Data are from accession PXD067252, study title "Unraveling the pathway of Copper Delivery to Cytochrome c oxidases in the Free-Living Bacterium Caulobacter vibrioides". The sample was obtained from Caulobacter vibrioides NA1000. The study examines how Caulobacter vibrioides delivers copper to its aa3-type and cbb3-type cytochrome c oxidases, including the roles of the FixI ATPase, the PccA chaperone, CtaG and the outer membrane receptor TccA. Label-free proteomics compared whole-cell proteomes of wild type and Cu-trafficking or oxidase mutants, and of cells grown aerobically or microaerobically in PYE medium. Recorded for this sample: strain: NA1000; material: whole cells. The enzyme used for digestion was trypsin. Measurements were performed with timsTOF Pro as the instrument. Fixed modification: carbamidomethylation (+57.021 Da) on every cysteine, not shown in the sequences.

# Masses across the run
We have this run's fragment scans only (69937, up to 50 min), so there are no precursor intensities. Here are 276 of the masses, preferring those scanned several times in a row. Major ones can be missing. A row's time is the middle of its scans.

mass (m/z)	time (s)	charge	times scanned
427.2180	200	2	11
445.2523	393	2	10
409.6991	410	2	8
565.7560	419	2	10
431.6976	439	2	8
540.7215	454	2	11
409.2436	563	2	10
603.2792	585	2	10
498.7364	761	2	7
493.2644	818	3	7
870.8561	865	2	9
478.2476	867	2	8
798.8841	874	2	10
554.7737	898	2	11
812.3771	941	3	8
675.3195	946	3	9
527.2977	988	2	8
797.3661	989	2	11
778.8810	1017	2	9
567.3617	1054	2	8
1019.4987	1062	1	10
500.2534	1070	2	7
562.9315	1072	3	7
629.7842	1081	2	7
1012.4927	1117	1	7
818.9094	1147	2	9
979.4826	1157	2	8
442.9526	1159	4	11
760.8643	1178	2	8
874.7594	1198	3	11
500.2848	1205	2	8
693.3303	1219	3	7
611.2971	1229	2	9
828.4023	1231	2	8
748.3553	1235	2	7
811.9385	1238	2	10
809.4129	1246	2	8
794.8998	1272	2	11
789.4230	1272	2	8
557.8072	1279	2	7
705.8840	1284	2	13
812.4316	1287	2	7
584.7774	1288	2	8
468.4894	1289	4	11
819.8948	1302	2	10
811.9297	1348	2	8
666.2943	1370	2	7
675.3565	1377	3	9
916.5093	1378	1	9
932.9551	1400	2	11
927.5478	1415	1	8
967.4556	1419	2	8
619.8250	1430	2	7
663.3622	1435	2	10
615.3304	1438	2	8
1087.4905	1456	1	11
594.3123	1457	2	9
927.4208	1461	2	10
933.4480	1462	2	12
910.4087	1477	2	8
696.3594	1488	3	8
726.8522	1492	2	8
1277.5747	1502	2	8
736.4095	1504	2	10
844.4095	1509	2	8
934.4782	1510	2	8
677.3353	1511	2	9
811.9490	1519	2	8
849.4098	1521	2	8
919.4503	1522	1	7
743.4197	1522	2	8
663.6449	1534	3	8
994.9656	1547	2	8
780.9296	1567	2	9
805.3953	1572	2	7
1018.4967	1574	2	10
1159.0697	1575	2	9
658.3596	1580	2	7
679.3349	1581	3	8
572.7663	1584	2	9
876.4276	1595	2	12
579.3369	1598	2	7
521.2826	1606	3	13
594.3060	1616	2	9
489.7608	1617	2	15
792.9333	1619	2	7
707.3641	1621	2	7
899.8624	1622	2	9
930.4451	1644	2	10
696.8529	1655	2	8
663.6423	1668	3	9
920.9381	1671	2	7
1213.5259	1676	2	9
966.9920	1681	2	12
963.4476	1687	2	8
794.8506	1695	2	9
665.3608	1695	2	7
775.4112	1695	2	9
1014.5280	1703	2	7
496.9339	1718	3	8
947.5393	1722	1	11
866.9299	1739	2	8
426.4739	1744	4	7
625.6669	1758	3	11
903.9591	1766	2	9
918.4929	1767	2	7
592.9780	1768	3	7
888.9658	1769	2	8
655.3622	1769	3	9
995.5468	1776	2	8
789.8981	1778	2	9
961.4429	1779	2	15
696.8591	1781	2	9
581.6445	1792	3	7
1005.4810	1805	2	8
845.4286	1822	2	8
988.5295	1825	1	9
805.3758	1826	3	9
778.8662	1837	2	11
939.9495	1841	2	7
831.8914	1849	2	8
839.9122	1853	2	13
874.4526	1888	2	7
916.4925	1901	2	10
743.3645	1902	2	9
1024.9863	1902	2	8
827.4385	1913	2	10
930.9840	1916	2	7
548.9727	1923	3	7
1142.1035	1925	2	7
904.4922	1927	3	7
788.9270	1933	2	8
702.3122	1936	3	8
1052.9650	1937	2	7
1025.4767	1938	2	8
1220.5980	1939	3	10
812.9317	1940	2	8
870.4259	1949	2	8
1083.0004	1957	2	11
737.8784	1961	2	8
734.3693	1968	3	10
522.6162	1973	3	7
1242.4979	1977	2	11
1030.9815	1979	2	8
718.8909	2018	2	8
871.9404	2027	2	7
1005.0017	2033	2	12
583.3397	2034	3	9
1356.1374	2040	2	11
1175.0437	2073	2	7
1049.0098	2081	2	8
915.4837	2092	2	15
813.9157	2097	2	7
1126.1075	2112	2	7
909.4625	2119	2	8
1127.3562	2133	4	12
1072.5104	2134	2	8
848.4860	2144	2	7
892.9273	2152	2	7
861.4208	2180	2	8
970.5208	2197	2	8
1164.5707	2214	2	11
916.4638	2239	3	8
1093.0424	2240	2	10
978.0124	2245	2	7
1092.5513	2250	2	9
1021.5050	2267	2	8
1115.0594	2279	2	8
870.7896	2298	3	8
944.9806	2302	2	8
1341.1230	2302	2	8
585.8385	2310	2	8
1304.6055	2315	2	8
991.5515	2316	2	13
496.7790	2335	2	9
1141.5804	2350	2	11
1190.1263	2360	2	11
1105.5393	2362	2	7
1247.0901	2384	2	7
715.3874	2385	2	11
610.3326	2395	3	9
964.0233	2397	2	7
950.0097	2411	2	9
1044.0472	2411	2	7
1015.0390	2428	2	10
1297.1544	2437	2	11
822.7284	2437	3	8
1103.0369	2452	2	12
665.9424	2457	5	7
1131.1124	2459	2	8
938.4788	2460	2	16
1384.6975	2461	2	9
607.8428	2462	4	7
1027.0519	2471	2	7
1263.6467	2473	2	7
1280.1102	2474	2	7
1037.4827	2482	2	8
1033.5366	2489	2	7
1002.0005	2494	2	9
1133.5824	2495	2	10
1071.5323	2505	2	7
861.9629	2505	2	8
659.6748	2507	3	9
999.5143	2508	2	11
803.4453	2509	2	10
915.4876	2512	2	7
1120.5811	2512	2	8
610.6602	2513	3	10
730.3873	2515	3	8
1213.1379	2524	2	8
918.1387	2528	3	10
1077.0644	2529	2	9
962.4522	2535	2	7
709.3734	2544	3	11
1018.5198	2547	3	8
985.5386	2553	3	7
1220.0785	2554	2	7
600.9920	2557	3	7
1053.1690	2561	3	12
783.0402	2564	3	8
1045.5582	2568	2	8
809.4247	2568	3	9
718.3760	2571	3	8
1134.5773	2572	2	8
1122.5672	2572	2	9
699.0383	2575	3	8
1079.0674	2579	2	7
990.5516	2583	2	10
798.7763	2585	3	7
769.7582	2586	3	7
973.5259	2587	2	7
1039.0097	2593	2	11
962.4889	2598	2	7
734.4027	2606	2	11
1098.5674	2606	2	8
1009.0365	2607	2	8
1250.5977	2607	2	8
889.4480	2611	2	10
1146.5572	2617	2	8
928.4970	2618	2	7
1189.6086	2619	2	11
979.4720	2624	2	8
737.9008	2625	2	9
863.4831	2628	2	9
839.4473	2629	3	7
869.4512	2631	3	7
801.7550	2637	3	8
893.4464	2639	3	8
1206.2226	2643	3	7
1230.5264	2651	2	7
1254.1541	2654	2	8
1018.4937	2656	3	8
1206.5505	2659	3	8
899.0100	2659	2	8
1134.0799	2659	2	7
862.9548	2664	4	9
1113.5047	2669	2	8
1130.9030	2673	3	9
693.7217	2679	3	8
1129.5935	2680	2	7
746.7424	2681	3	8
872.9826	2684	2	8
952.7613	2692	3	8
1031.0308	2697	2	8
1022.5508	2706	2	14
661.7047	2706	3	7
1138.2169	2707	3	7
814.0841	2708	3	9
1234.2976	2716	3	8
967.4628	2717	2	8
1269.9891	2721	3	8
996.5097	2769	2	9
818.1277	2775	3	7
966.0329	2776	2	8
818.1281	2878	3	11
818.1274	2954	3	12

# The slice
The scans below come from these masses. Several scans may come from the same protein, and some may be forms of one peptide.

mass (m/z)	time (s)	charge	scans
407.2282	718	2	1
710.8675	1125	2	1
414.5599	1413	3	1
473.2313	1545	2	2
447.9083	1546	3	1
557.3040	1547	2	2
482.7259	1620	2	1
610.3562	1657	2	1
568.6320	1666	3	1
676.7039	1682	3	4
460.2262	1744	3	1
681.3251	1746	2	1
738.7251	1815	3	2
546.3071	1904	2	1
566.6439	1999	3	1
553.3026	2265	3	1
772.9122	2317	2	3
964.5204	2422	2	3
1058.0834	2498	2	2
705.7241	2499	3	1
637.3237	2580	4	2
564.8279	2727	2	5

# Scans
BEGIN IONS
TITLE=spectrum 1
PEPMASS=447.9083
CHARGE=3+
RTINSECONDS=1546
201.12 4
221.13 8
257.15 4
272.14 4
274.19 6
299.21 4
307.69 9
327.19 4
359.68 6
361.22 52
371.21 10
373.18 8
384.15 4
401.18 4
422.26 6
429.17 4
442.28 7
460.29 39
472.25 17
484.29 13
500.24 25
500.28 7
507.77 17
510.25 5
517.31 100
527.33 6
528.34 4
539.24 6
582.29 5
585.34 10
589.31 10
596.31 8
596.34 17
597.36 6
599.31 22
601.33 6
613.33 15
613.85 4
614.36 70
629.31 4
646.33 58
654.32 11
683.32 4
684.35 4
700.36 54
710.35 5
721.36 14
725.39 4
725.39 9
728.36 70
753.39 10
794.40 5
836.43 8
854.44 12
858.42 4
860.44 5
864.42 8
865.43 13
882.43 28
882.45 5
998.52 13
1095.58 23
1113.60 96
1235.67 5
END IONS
Top candidate: DLVRDEPGVSVR
Confidence: 99%
Ion assignments: 201.12: a2, 272.14: internal RD, 274.19: y2, 307.69: y6++, 361.22: y3, 371.21: internal VRD, 442.28: y4-H2O, 460.29: y4, 484.29: b4, 500.24: internal VRDE, 500.28: y5-NH3, 507.77: y9++, 517.31: y5, 582.29: b5-NH3, 596.34: y6-H2O, 599.31: b5, 613.85: y11++, 614.36: y6, 700.36: a6, 710.35: b6-H2O, 725.39: y7-H2O, 728.36: b6, 854.44: a8, 858.42: y8, 864.42: b8-H2O, 882.43: b8, 1095.58: y10-H2O, 1113.60: y10

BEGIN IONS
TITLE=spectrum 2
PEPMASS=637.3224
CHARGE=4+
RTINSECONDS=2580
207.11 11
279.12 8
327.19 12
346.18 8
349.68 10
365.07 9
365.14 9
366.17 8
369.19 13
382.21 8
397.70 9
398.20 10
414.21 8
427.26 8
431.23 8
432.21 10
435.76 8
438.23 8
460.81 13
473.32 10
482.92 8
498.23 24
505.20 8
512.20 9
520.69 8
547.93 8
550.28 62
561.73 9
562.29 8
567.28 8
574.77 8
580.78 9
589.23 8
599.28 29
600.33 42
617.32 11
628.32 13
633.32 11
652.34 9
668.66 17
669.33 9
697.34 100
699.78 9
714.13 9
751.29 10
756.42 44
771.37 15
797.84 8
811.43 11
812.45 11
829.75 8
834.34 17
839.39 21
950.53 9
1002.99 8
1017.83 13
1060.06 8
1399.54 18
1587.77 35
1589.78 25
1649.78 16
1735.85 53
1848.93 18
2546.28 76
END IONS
Top candidate: RPDETVIFSGHWDHLGVGLPDAK
Confidence: 90%
Ion assignments: 349.68: b6++, 366.17: internal DHL, 369.19: b3, 397.70: b7-NH3++, 498.23: b4, 599.28: b5, 600.33: y6, 668.66: b18+++, 756.42: y8, 811.43: b7, 839.39: b14++, 1735.85: y16, 1848.93: y17, 2546.28: precursor

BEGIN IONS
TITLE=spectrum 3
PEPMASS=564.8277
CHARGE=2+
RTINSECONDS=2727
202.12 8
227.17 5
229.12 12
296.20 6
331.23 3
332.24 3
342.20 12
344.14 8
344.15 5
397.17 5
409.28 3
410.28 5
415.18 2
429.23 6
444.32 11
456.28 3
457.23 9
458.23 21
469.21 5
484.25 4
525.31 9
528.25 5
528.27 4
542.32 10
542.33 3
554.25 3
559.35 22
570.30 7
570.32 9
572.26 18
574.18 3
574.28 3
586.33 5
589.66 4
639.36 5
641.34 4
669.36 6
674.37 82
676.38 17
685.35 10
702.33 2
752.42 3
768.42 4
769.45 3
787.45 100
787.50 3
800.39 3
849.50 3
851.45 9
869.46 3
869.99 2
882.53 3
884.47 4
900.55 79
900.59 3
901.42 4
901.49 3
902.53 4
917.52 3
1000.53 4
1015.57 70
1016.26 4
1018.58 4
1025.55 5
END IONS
Top candidate: LDLLDDLIAK
Confidence: 99%
Ion assignments: 229.12: b2, 331.23: y3, 342.20: b3, 344.14: internal LDD, 444.32: y4, 457.23: internal DLLD, 542.32: y5-NH3, 559.35: y5, 570.32: b5, 674.37: y6, 685.35: b6, 769.45: y7-H2O, 787.45: y7, 882.53: y8-H2O, 900.55: y8, 1015.57: y9

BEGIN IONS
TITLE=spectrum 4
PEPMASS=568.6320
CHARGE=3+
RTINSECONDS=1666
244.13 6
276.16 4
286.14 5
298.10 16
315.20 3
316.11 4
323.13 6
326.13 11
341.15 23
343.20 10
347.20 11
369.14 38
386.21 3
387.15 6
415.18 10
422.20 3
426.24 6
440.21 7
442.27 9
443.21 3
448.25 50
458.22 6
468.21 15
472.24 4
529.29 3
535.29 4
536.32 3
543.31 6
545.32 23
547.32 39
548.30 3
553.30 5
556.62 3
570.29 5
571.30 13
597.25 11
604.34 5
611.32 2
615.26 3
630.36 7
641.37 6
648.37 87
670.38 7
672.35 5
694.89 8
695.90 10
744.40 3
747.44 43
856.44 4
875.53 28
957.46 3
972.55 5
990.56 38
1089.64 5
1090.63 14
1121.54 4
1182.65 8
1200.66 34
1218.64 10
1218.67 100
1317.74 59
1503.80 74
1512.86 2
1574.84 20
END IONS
Top candidate: EADAVEVDKVTVTATR
Confidence: 99%
Ion assignments: 276.16: y2, 298.10: b3-H2O, 316.11: b3, 343.20: internal VDK, 347.20: y3, 369.14: b4-H2O, 387.15: b4, 415.18: internal DAVE, 442.27: internal VDKV, 443.21: internal VEVD, 448.25: y4, 468.21: b5-H2O, 472.24: internal EVDK, 536.32: y10-H2O++, 545.32: y10++, 547.32: y5, 570.29: b11-H2O++, 597.25: b6-H2O, 615.26: b6, 630.36: y6-H2O, 648.37: y6, 694.89: y13++, 747.44: y7, 875.53: y8, 957.46: b9, 972.55: y9-H2O, 990.56: y9, 1089.64: y10, 1200.66: y11-H2O, 1218.67: y11, 1317.74: y12, 1503.80: y14, 1574.84: y15

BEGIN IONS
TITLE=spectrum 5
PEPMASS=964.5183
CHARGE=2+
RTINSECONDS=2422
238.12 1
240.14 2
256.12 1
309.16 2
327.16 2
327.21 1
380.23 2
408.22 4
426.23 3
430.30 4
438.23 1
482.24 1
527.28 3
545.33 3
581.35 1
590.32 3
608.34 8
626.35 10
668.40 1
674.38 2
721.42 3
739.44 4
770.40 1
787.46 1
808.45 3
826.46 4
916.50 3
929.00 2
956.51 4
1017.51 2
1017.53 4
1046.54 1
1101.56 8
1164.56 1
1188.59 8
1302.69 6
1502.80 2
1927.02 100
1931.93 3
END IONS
Top candidate: APASVTVISGQ(+0.98)EIEDGLIK
Confidence: 90%
Also possible: APASVTVISGQEIEDGLIK selected as M+1 (prob. 5%)
The 1 Da shift has two readings: isotope or deamidation.
Ion assignments, assuming the first: 240.14: b3, 309.16: b4-H2O, 327.16: b4, 408.22: b5-H2O, 426.23: b5, 430.30: y4, 527.28: b6, 545.33: y5, 608.34: b7-H2O, 626.35: b7, 674.38: y6, 721.42: b8-H2O, 739.44: b8, 787.46: y7, 808.45: b9-H2O, 826.46: b9, 916.50: y8, 929.00: y18++, 1302.69: y12, 1502.80: y14

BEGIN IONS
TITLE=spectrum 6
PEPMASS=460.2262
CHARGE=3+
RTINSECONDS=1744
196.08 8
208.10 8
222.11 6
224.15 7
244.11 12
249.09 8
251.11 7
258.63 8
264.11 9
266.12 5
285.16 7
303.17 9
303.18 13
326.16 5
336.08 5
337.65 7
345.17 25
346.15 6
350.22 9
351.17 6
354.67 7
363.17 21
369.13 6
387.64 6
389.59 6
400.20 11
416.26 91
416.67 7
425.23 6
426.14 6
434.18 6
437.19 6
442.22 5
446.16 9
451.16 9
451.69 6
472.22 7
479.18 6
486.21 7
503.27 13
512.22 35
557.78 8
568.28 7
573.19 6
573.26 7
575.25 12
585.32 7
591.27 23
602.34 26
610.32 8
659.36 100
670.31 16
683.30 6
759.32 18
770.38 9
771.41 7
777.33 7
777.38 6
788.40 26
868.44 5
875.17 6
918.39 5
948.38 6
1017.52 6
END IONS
Top candidate: QHPPMEGWIQR
Confidence: 99%
Ion assignments: 244.11: internal GW, 266.12: b2, 285.16: y2-H2O, 303.18: y2, 345.17: b3-H2O, 346.15: b3-NH3, 363.17: b3, 416.26: y3, 442.22: b4-H2O, 512.22: internal PPMEG, 573.26: b5-H2O, 585.32: y4-NH3, 591.27: b5, 602.34: y4, 659.36: y5, 759.32: b7-H2O, 770.38: y6-H2O, 777.33: b7, 788.40: y6

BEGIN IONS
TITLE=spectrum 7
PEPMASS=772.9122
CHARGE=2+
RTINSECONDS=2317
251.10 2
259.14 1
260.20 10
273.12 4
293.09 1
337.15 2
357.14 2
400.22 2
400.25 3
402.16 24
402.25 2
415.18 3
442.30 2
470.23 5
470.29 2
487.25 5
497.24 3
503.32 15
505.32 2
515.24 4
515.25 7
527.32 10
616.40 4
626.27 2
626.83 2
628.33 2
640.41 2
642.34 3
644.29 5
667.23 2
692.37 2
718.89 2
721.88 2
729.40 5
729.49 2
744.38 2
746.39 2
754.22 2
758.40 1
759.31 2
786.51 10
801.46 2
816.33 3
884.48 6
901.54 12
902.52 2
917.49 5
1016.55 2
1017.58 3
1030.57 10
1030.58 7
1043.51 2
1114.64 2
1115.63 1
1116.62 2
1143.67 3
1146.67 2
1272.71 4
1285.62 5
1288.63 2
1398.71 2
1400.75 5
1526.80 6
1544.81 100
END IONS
Top candidate: SGQEIEDGLIKDIK
Confidence: 99%
Ion assignments: 260.20: y2, 273.12: b3, 402.16: b4, 487.25: a5, 497.24: b5-H2O, 503.32: y4, 515.24: b5, 616.40: y5, 626.27: b6-H2O, 644.29: b6, 692.37: y12-NH3++, 729.40: y13++, 729.49: y6, 759.31: b7, 786.51: y7, 816.33: b8, 901.54: y8, 1030.58: y9, 1143.67: y10, 1272.71: y11, 1285.62: b12, 1398.71: b13, 1400.75: y12, 1544.81: precursor

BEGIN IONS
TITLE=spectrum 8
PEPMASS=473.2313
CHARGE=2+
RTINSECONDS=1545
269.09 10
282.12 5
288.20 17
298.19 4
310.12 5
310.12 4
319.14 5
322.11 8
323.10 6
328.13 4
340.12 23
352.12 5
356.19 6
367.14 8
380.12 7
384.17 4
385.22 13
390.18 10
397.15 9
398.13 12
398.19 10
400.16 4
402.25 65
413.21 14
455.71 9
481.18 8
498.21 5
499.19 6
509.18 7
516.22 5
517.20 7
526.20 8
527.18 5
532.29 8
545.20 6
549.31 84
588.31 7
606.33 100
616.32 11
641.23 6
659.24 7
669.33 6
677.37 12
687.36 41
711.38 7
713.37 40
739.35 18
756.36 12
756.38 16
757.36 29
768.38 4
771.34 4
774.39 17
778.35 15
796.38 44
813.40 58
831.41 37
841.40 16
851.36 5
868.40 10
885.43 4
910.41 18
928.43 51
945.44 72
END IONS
Top candidate: D(-18.01)GNAGFNIR
Confidence: 85%
Ion assignments: 269.09: b3, 288.20: y2, 319.14: internal GFN, 322.11: b4-H2O, 323.10: b4-NH3, 340.12: b4, 380.12: b5-NH3, 385.22: y3-NH3, 390.18: internal NAGF, 397.15: b5, 402.25: y3, 526.20: b6-H2O, 527.18: b6-NH3, 532.29: y4-NH3, 549.31: y4, 606.33: y5, 641.23: b7-NH3, 677.37: y6, 771.34: b8, 774.39: y7-NH3, 831.41: y8-NH3

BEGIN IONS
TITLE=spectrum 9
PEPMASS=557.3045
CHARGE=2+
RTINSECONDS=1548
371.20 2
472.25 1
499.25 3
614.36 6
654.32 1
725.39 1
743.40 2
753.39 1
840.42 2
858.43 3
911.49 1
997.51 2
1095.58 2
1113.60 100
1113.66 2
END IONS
Relative to scan 1, the neutral mass is about 228.11 Da lighter. Shared peaks include scan 1's y6 and y8. Moved by the same mass: that scan's b5 to 371.20 (b3 here), b8 to 654.32 (b6 here).
Top candidate: VRDEPGVSVR
Confidence: 99%
Ion assignments: 371.20: b3, 614.36: y6, 654.32: b6, 725.39: y7-H2O, 743.40: y7, 753.39: b7, 840.42: b8, 858.43: y8, 997.51: y9-NH3, 1113.60: precursor

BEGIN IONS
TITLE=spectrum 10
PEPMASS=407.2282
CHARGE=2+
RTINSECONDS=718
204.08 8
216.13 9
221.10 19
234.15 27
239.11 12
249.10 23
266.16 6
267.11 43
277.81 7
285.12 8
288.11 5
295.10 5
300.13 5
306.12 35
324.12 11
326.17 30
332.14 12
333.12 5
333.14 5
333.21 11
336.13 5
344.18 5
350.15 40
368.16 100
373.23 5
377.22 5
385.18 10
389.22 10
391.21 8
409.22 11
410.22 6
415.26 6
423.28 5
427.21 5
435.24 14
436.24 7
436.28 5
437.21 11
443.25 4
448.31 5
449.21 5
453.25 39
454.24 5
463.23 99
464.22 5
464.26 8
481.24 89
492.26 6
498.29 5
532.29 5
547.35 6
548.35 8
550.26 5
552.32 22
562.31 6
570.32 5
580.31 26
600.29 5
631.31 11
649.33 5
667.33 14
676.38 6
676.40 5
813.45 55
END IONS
Top candidate: HETIVSK
Confidence: 99%
Ion assignments: 216.13: y2-H2O, 234.15: y2, 239.11: a2, 249.10: b2-H2O, 267.11: b2, 326.17: internal ETI-H2O, 333.21: y3, 344.18: internal ETI, 350.15: b3-H2O, 368.16: b3, 443.25: internal ETIV, 453.25: a4, 463.23: b4-H2O, 481.24: b4, 547.35: y5, 552.32: a5, 580.31: b5, 649.33: b6-H2O, 667.33: b6, 676.38: y6, 813.45: precursor

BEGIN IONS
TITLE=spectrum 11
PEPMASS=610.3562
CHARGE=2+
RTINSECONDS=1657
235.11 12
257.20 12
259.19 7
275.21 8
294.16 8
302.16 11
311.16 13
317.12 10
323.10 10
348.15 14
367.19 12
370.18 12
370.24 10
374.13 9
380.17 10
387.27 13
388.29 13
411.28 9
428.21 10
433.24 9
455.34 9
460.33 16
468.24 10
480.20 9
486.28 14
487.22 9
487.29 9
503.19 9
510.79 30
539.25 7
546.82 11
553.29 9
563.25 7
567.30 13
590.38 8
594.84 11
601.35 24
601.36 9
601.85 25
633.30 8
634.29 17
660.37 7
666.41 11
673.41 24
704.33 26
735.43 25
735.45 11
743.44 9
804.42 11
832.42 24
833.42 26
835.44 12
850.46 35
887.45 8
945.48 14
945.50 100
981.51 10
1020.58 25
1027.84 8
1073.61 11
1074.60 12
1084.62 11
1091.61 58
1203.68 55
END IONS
Top candidate: KAGLDFEALKK
Confidence: 99%
Ion assignments: 257.20: y2-H2O, 275.21: y2, 348.15: internal FEA, 370.24: b4, 388.29: y3, 468.24: b5-NH3, 510.79: y9++, 601.35: precursor-H2O++, 601.85: precursor-NH3++, 735.43: y6, 804.42: a8, 832.42: b8, 850.46: y7, 945.50: b9, 1020.58: y9, 1073.61: b10, 1074.60: y10-NH3, 1091.61: y10

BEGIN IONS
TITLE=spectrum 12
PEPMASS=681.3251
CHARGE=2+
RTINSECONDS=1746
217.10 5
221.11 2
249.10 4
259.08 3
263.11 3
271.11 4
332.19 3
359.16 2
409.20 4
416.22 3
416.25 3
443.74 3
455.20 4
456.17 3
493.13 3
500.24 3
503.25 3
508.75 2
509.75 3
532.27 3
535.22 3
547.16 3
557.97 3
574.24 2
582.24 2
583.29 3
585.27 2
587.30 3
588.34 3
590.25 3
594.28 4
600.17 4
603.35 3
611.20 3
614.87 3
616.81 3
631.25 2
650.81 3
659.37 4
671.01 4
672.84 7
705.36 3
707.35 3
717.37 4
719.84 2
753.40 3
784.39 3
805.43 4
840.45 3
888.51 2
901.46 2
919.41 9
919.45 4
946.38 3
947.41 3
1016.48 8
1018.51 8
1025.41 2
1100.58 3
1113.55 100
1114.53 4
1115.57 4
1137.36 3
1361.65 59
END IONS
Relative to scan 6, this peptide measures about 17.02 Da lighter. The peaks in common include that scan's y3 and y5. Moved by the same mass: scan 6's b2 to 249.10, b5 to 574.24.
Top candidate: (-17.03)-QHPPMEGWIQR
Confidence: 99%
Ion assignments: 221.11: a2, 249.10: b2, 416.25: y3, 500.24: y8-NH3++, 508.75: y8++, 574.24: b5, 585.27: b10-H2O++, 616.81: y10-H2O++, 659.37: y5, 919.45: y7, 946.38: b8, 1016.48: y8, 1113.55: y9, 1361.65: precursor

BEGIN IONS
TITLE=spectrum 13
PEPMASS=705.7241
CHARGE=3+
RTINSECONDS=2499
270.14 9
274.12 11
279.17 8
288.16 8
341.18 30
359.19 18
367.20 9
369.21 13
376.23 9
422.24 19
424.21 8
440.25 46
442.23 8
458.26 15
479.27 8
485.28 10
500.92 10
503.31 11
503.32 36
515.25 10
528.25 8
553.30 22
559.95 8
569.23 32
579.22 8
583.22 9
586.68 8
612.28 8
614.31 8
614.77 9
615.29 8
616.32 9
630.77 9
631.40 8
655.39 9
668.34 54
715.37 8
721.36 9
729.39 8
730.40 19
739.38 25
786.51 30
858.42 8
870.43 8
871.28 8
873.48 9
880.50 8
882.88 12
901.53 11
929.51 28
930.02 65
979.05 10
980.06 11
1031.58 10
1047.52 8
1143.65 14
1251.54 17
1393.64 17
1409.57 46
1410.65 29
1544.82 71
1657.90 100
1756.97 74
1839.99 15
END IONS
Relative to scan 7, the neutral mass is about 570.34 Da heavier. Shared peaks include scan 7's y4, y7, y8, y10 and y13++.
Top candidate: ASVTVISGQEIEDGLIKDIK
Confidence: 99%
Ion assignments: 270.14: internal SVT-H2O, 288.16: internal SVT, 341.18: b4-H2O, 359.19: b4, 440.25: b5-H2O, 458.26: b5, 503.32: y4, 729.39: y13++, 786.51: y7, 901.53: y8, 929.51: y17++, 979.05: y18++, 1143.65: y10, 1544.82: y14, 1657.90: y15, 1756.97: y16, 1839.99: y17-H2O

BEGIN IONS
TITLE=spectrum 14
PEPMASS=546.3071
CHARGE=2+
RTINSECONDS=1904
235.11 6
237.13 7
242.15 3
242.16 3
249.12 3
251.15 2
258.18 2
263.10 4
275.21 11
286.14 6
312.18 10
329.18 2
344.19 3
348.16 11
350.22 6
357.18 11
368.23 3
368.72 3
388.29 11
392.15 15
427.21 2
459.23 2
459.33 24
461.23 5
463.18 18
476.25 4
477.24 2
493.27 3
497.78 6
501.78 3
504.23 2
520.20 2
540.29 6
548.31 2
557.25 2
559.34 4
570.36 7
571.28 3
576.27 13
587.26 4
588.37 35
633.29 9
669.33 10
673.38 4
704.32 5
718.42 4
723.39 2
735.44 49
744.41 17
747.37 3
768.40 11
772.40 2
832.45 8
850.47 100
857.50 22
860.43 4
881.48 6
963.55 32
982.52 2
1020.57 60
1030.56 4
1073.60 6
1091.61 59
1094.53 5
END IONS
Against scan 11, the neutral mass is about 128.10 Da lighter. Shared peaks include scan 11's y2, y3, y6, y7 and y9. Moved by the same mass: that scan's b4 to 242.15 (b3 here), b8 to 704.32 (b7 here).
Top candidate: AGLDFEALKK
Confidence: 99%
Ion assignments: 235.11: internal DF-CO, 242.15: b3, 258.18: y2-NH3, 263.10: internal DF, 275.21: y2, 286.14: internal GLD, 348.16: internal FEA, 357.18: b4, 368.23: y6++, 388.29: y3, 392.15: internal DFE, 459.33: y4, 463.18: internal DFEA, 501.78: y9-H2O++, 570.36: y5-H2O, 588.37: y5, 633.29: b6, 704.32: b7, 718.42: y6-NH3, 735.44: y6, 832.45: y7-H2O, 850.47: y7, 963.55: y8, 1020.57: y9, 1091.61: precursor

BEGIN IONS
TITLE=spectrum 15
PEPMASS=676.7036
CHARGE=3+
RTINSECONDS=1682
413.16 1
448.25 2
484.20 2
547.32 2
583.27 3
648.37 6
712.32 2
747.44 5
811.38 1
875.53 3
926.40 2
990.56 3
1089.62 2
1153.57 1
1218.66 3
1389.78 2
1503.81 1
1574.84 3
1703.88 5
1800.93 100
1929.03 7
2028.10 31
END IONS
Compared with scan 4, this peptide measures about 324.21 Da heavier. Recurring here: scan 4's y6, y7, y8, y9, y10, y11, y14 and y15.
Top candidate: VKPEADAVEVDKVTVTATR
Confidence: 99%
Ion assignments: 413.16: internal PEAD, 448.25: y4, 484.20: internal PEADA, 547.32: y5, 583.27: internal PEADAV, 648.37: y6, 747.44: y7, 875.53: y8, 990.56: y9, 1089.62: y10, 1153.57: b11, 1218.66: y11, 1503.81: y14, 1574.84: y15, 1703.88: y16, 1800.93: y17, 1929.03: y18, 2028.10: precursor

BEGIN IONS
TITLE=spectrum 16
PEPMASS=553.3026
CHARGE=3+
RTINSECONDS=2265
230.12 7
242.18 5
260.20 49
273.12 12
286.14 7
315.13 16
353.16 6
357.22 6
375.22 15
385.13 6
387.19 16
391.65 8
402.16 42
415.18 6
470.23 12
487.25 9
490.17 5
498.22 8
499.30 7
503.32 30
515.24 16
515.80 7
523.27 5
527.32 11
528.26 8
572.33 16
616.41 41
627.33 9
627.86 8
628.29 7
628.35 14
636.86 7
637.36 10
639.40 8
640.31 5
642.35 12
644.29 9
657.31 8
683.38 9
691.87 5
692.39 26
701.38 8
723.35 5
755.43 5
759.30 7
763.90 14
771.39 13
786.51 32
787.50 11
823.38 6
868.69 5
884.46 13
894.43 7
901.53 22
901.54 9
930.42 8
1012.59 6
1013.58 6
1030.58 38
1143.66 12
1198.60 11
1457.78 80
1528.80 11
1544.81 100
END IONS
Relative to scan 7, the neutral mass is about 113.08 Da heavier. The peaks in common include scan 7's y2, y4, y5, y7, y8, y9 and y10. Moved by the same mass: scan 7's b4 to 515.24 (b5 here).
Top candidate: ISGQEIEDGLIKDIK
Confidence: 99%
Ion assignments: 242.18: y2-H2O, 260.20: y2, 273.12: internal SGQ, 286.14: internal DGL, 315.13: internal GQE, 357.22: y3-H2O, 375.22: y3, 402.16: internal SGQE, 415.18: internal IEDG, 487.25: a5, 498.22: b5-NH3, 503.32: y4, 515.24: b5, 515.80: y9++, 572.33: y10++, 616.41: y5, 627.86: y11-H2O++, 628.35: y11-NH3++, 636.86: y11++, 637.36: y11++ isotope, 642.35: b12++, 691.87: y12-H2O++, 763.90: y14-H2O++, 786.51: y7, 901.53: y8, 1030.58: y9, 1143.66: y10, 1457.78: y13, 1544.81: y14

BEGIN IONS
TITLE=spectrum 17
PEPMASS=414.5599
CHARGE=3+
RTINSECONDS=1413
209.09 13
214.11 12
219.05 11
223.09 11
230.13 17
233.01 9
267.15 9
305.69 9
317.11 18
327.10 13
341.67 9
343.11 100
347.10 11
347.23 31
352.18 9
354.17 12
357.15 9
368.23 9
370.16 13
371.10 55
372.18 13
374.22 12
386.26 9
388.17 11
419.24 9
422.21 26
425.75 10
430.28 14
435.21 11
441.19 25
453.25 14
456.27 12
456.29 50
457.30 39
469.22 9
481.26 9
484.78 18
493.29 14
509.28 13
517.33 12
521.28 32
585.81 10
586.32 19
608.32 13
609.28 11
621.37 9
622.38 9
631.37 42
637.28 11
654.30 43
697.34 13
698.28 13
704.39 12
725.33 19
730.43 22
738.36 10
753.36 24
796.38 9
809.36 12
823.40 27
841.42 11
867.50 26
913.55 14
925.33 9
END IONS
Top candidate: AAMTHVNAVSIK
Confidence: 99%
Ion assignments: 347.23: y3, 354.17: b7-H2O++, 357.15: b4-H2O, 484.78: y9++, 517.33: y5, 585.81: y11++, 631.37: y6, 697.34: a7, 725.33: b7, 730.43: y7, 796.38: b8, 867.50: y8

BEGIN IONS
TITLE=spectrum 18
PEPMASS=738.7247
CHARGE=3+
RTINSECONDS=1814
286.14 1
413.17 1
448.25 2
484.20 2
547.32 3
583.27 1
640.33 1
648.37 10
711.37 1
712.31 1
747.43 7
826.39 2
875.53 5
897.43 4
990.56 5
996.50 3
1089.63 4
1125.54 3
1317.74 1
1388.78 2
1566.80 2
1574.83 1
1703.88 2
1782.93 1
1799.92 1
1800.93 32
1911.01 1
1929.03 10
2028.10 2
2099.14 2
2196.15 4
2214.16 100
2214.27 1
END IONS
Against scan 15, this peptide measures about 186.06 Da heavier. The peaks in common include that scan's y7, y8, y9, y10, y15, y16, y17 and y18.
Top candidate: DAVKPEADAVEVDKVTVTATR
Confidence: 99%
Ion assignments: 286.14: b3, 413.17: internal PEAD, 448.25: y4, 484.20: internal PEADA, 547.32: y5, 583.27: internal PEADAV, 640.33: b6, 648.37: y6, 711.37: b7, 747.43: y7, 826.39: b8, 875.53: y8, 897.43: b9, 990.56: y9, 996.50: b10, 1089.63: y10, 1125.54: b11, 1317.74: y12, 1388.78: y13, 1566.80: b15, 1574.83: y15, 1703.88: y16, 1782.93: y17-H2O, 1800.93: y17, 1911.01: y18-H2O, 1929.03: y18, 2028.10: y19, 2099.14: y20, 2214.16: precursor

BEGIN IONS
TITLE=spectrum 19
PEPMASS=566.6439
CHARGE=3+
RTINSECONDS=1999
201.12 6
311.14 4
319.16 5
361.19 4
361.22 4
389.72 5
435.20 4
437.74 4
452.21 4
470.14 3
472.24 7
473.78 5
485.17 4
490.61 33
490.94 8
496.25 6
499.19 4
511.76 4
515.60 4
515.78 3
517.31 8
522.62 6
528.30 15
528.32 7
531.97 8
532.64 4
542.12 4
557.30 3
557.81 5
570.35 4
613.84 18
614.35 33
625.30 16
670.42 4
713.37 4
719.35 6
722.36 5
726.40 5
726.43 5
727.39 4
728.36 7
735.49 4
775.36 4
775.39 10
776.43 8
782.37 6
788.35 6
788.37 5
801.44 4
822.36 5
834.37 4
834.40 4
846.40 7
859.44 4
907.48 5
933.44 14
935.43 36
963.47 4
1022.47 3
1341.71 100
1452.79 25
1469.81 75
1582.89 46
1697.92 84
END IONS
Against scan 1, the neutral mass is about 356.21 Da heavier. Shared peaks include scan 1's y3, y5, y6 and y11++. Shifted by that mass: that scan's y10 to 1469.81 (y13 here).
Top candidate: DIKDLVRDEPGVSVR
Confidence: 99%
Ion assignments: 361.22: y3, 472.24: b4, 490.61: y13+++, 517.31: y5, 528.30: y14+++, 557.30: y10++, 613.84: y11++, 614.35: y6, 726.40: y13-H2O++, 1341.71: y12, 1452.79: y13-NH3, 1469.81: y13, 1582.89: y14, 1697.92: precursor

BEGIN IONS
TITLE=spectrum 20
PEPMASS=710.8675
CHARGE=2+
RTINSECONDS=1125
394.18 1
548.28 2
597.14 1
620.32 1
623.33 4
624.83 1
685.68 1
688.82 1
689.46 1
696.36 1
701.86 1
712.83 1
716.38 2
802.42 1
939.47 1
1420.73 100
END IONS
Top candidate: SAPARFTAAGASTGR
Confidence: 60%
Ion assignments: 548.28: y6, 623.33: y13-NH3++, 701.86: precursor-H2O++, 802.42: b8, 1420.73: precursor

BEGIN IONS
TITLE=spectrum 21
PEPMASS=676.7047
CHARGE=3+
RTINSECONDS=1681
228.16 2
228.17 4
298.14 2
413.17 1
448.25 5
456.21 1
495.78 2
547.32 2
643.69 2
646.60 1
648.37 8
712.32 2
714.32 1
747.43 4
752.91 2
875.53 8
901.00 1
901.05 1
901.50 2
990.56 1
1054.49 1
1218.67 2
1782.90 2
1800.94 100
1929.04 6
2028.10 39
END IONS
The same precursor as scan 15 and at about the same time. The peaks in common include that scan's y5, y6, y7, y8, y9, y11, y17 and y18.
Top candidate: VKPEADAVEVDKVTVTATR
Confidence: 99%
Ion assignments: 228.17: b2, 298.14: internal PEA, 413.17: internal PEAD, 448.25: y4, 495.78: y9++, 547.32: y5, 648.37: y6, 747.43: y7, 875.53: y8, 990.56: y9, 1218.67: y11, 1800.94: y17, 1929.04: y18, 2028.10: precursor

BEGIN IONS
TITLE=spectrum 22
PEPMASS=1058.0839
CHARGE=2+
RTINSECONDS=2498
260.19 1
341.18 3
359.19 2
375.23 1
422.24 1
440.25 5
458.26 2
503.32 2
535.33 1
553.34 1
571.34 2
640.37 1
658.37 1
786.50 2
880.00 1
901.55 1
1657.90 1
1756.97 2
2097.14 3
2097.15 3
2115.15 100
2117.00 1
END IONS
The same neutral mass as scan 13, in a different charge state and at about the same time. Recurring here: that scan's b4, b5, y4, y7, y8, y15 and y16.
Top candidate: ASVTVISGQEIEDGLIKDIK
Confidence: 90%
Ion assignments: 260.19: y2, 341.18: b4-H2O, 359.19: b4, 375.23: y3, 440.25: b5-H2O, 458.26: b5, 503.32: y4, 553.34: b6-H2O, 571.34: b6, 640.37: b7-H2O, 658.37: b7, 786.50: y7, 901.55: y8, 1657.90: y15, 1756.97: y16, 2115.15: precursor

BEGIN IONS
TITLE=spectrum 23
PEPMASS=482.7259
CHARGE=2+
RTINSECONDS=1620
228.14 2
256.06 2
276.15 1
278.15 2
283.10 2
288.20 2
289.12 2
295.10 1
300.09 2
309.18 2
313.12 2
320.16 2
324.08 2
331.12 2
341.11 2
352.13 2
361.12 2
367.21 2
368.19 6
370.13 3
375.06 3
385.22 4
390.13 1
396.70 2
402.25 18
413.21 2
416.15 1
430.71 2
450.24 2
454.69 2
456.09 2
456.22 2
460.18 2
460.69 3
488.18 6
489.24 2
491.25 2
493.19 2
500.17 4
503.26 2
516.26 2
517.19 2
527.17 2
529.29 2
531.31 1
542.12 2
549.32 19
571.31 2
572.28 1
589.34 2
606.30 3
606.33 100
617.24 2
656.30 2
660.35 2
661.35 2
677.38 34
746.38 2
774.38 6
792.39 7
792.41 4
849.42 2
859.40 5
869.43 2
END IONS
Relative to scan 8, this peptide measures about 18.99 Da heavier. Shared peaks include that scan's y2, y3, y4, y5 and y6.
Top candidate: DGN(+0.98)AGFNIR
Confidence: 99%
Ion assignments: 228.14: internal NI, 288.20: y2, 341.11: b4-H2O, 385.22: y3-NH3, 396.70: y7++, 402.25: y3, 416.15: b5, 549.32: y4, 606.33: y5, 660.35: y6-NH3, 677.38: y6, 792.41: y7, 849.42: y8

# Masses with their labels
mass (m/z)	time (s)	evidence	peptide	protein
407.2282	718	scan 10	HETIVSK	M28-family zinc peptidase (A0A0H3CE84)
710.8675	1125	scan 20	SAPARFTAAGASTGR (uncertain)	hutA, if the peptide is right
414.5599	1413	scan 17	AAMTHVNAVSIK	M28-family zinc peptidase (A0A0H3CE84)
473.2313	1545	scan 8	D(-18.01)GNAGFNIR	hutA
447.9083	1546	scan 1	DLVRDEPGVSVR	hutA
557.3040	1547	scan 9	VRDEPGVSVR	hutA
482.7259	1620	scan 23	DGN(+0.98)AGFNIR	hutA
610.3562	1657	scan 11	KAGLDFEALKK	M28-family zinc peptidase (A0A0H3CE84)
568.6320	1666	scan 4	EADAVEVDKVTVTATR	hutA
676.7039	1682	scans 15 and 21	VKPEADAVEVDKVTVTATR	hutA
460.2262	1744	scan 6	QHPPMEGWIQR	M28-family zinc peptidase (A0A0H3CE84)
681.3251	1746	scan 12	(-17.03)-QHPPMEGWIQR	M28-family zinc peptidase (A0A0H3CE84)
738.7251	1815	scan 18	DAVKPEADAVEVDKVTVTATR	hutA
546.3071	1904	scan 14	AGLDFEALKK	M28-family zinc peptidase (A0A0H3CE84)
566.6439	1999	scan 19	DIKDLVRDEPGVSVR	hutA
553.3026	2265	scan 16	ISGQEIEDGLIKDIK	hutA
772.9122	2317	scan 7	SGQEIEDGLIKDIK	hutA
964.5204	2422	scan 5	APASVTVISGQ(+0.98)EIEDGLIK	hutA
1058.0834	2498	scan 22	ASVTVISGQEIEDGLIKDIK	hutA
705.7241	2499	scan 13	ASVTVISGQEIEDGLIKDIK	hutA
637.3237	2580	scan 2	RPDETVIFSGHWDHLGVGLPDAK	M28-family zinc peptidase (A0A0H3CE84)
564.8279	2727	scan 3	LDLLDDLIAK	M28-family zinc peptidase (A0A0H3CE84)

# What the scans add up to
- Scans 1, 4, 5, 7, 8, 9, 13, 15, 16, 18, 19, 21, 22 and 23: 11 peptides of TonB-dependent outer membrane channel HutA (hutA, A0A0H3CA06). These scans cover residues 25-45, 53-86 and 102-110 of its 733 residues. Scan 20 may belong here too.
- Scans 2, 3, 6, 10, 11, 12, 14 and 17: 7 peptides of M28-family zinc peptidase (CCNA_03205, A0A0H3CE84). These scans cover residues 119-130, 238-248, 257-267, 292-298, 309-331 and 421-430 of its 550 residues.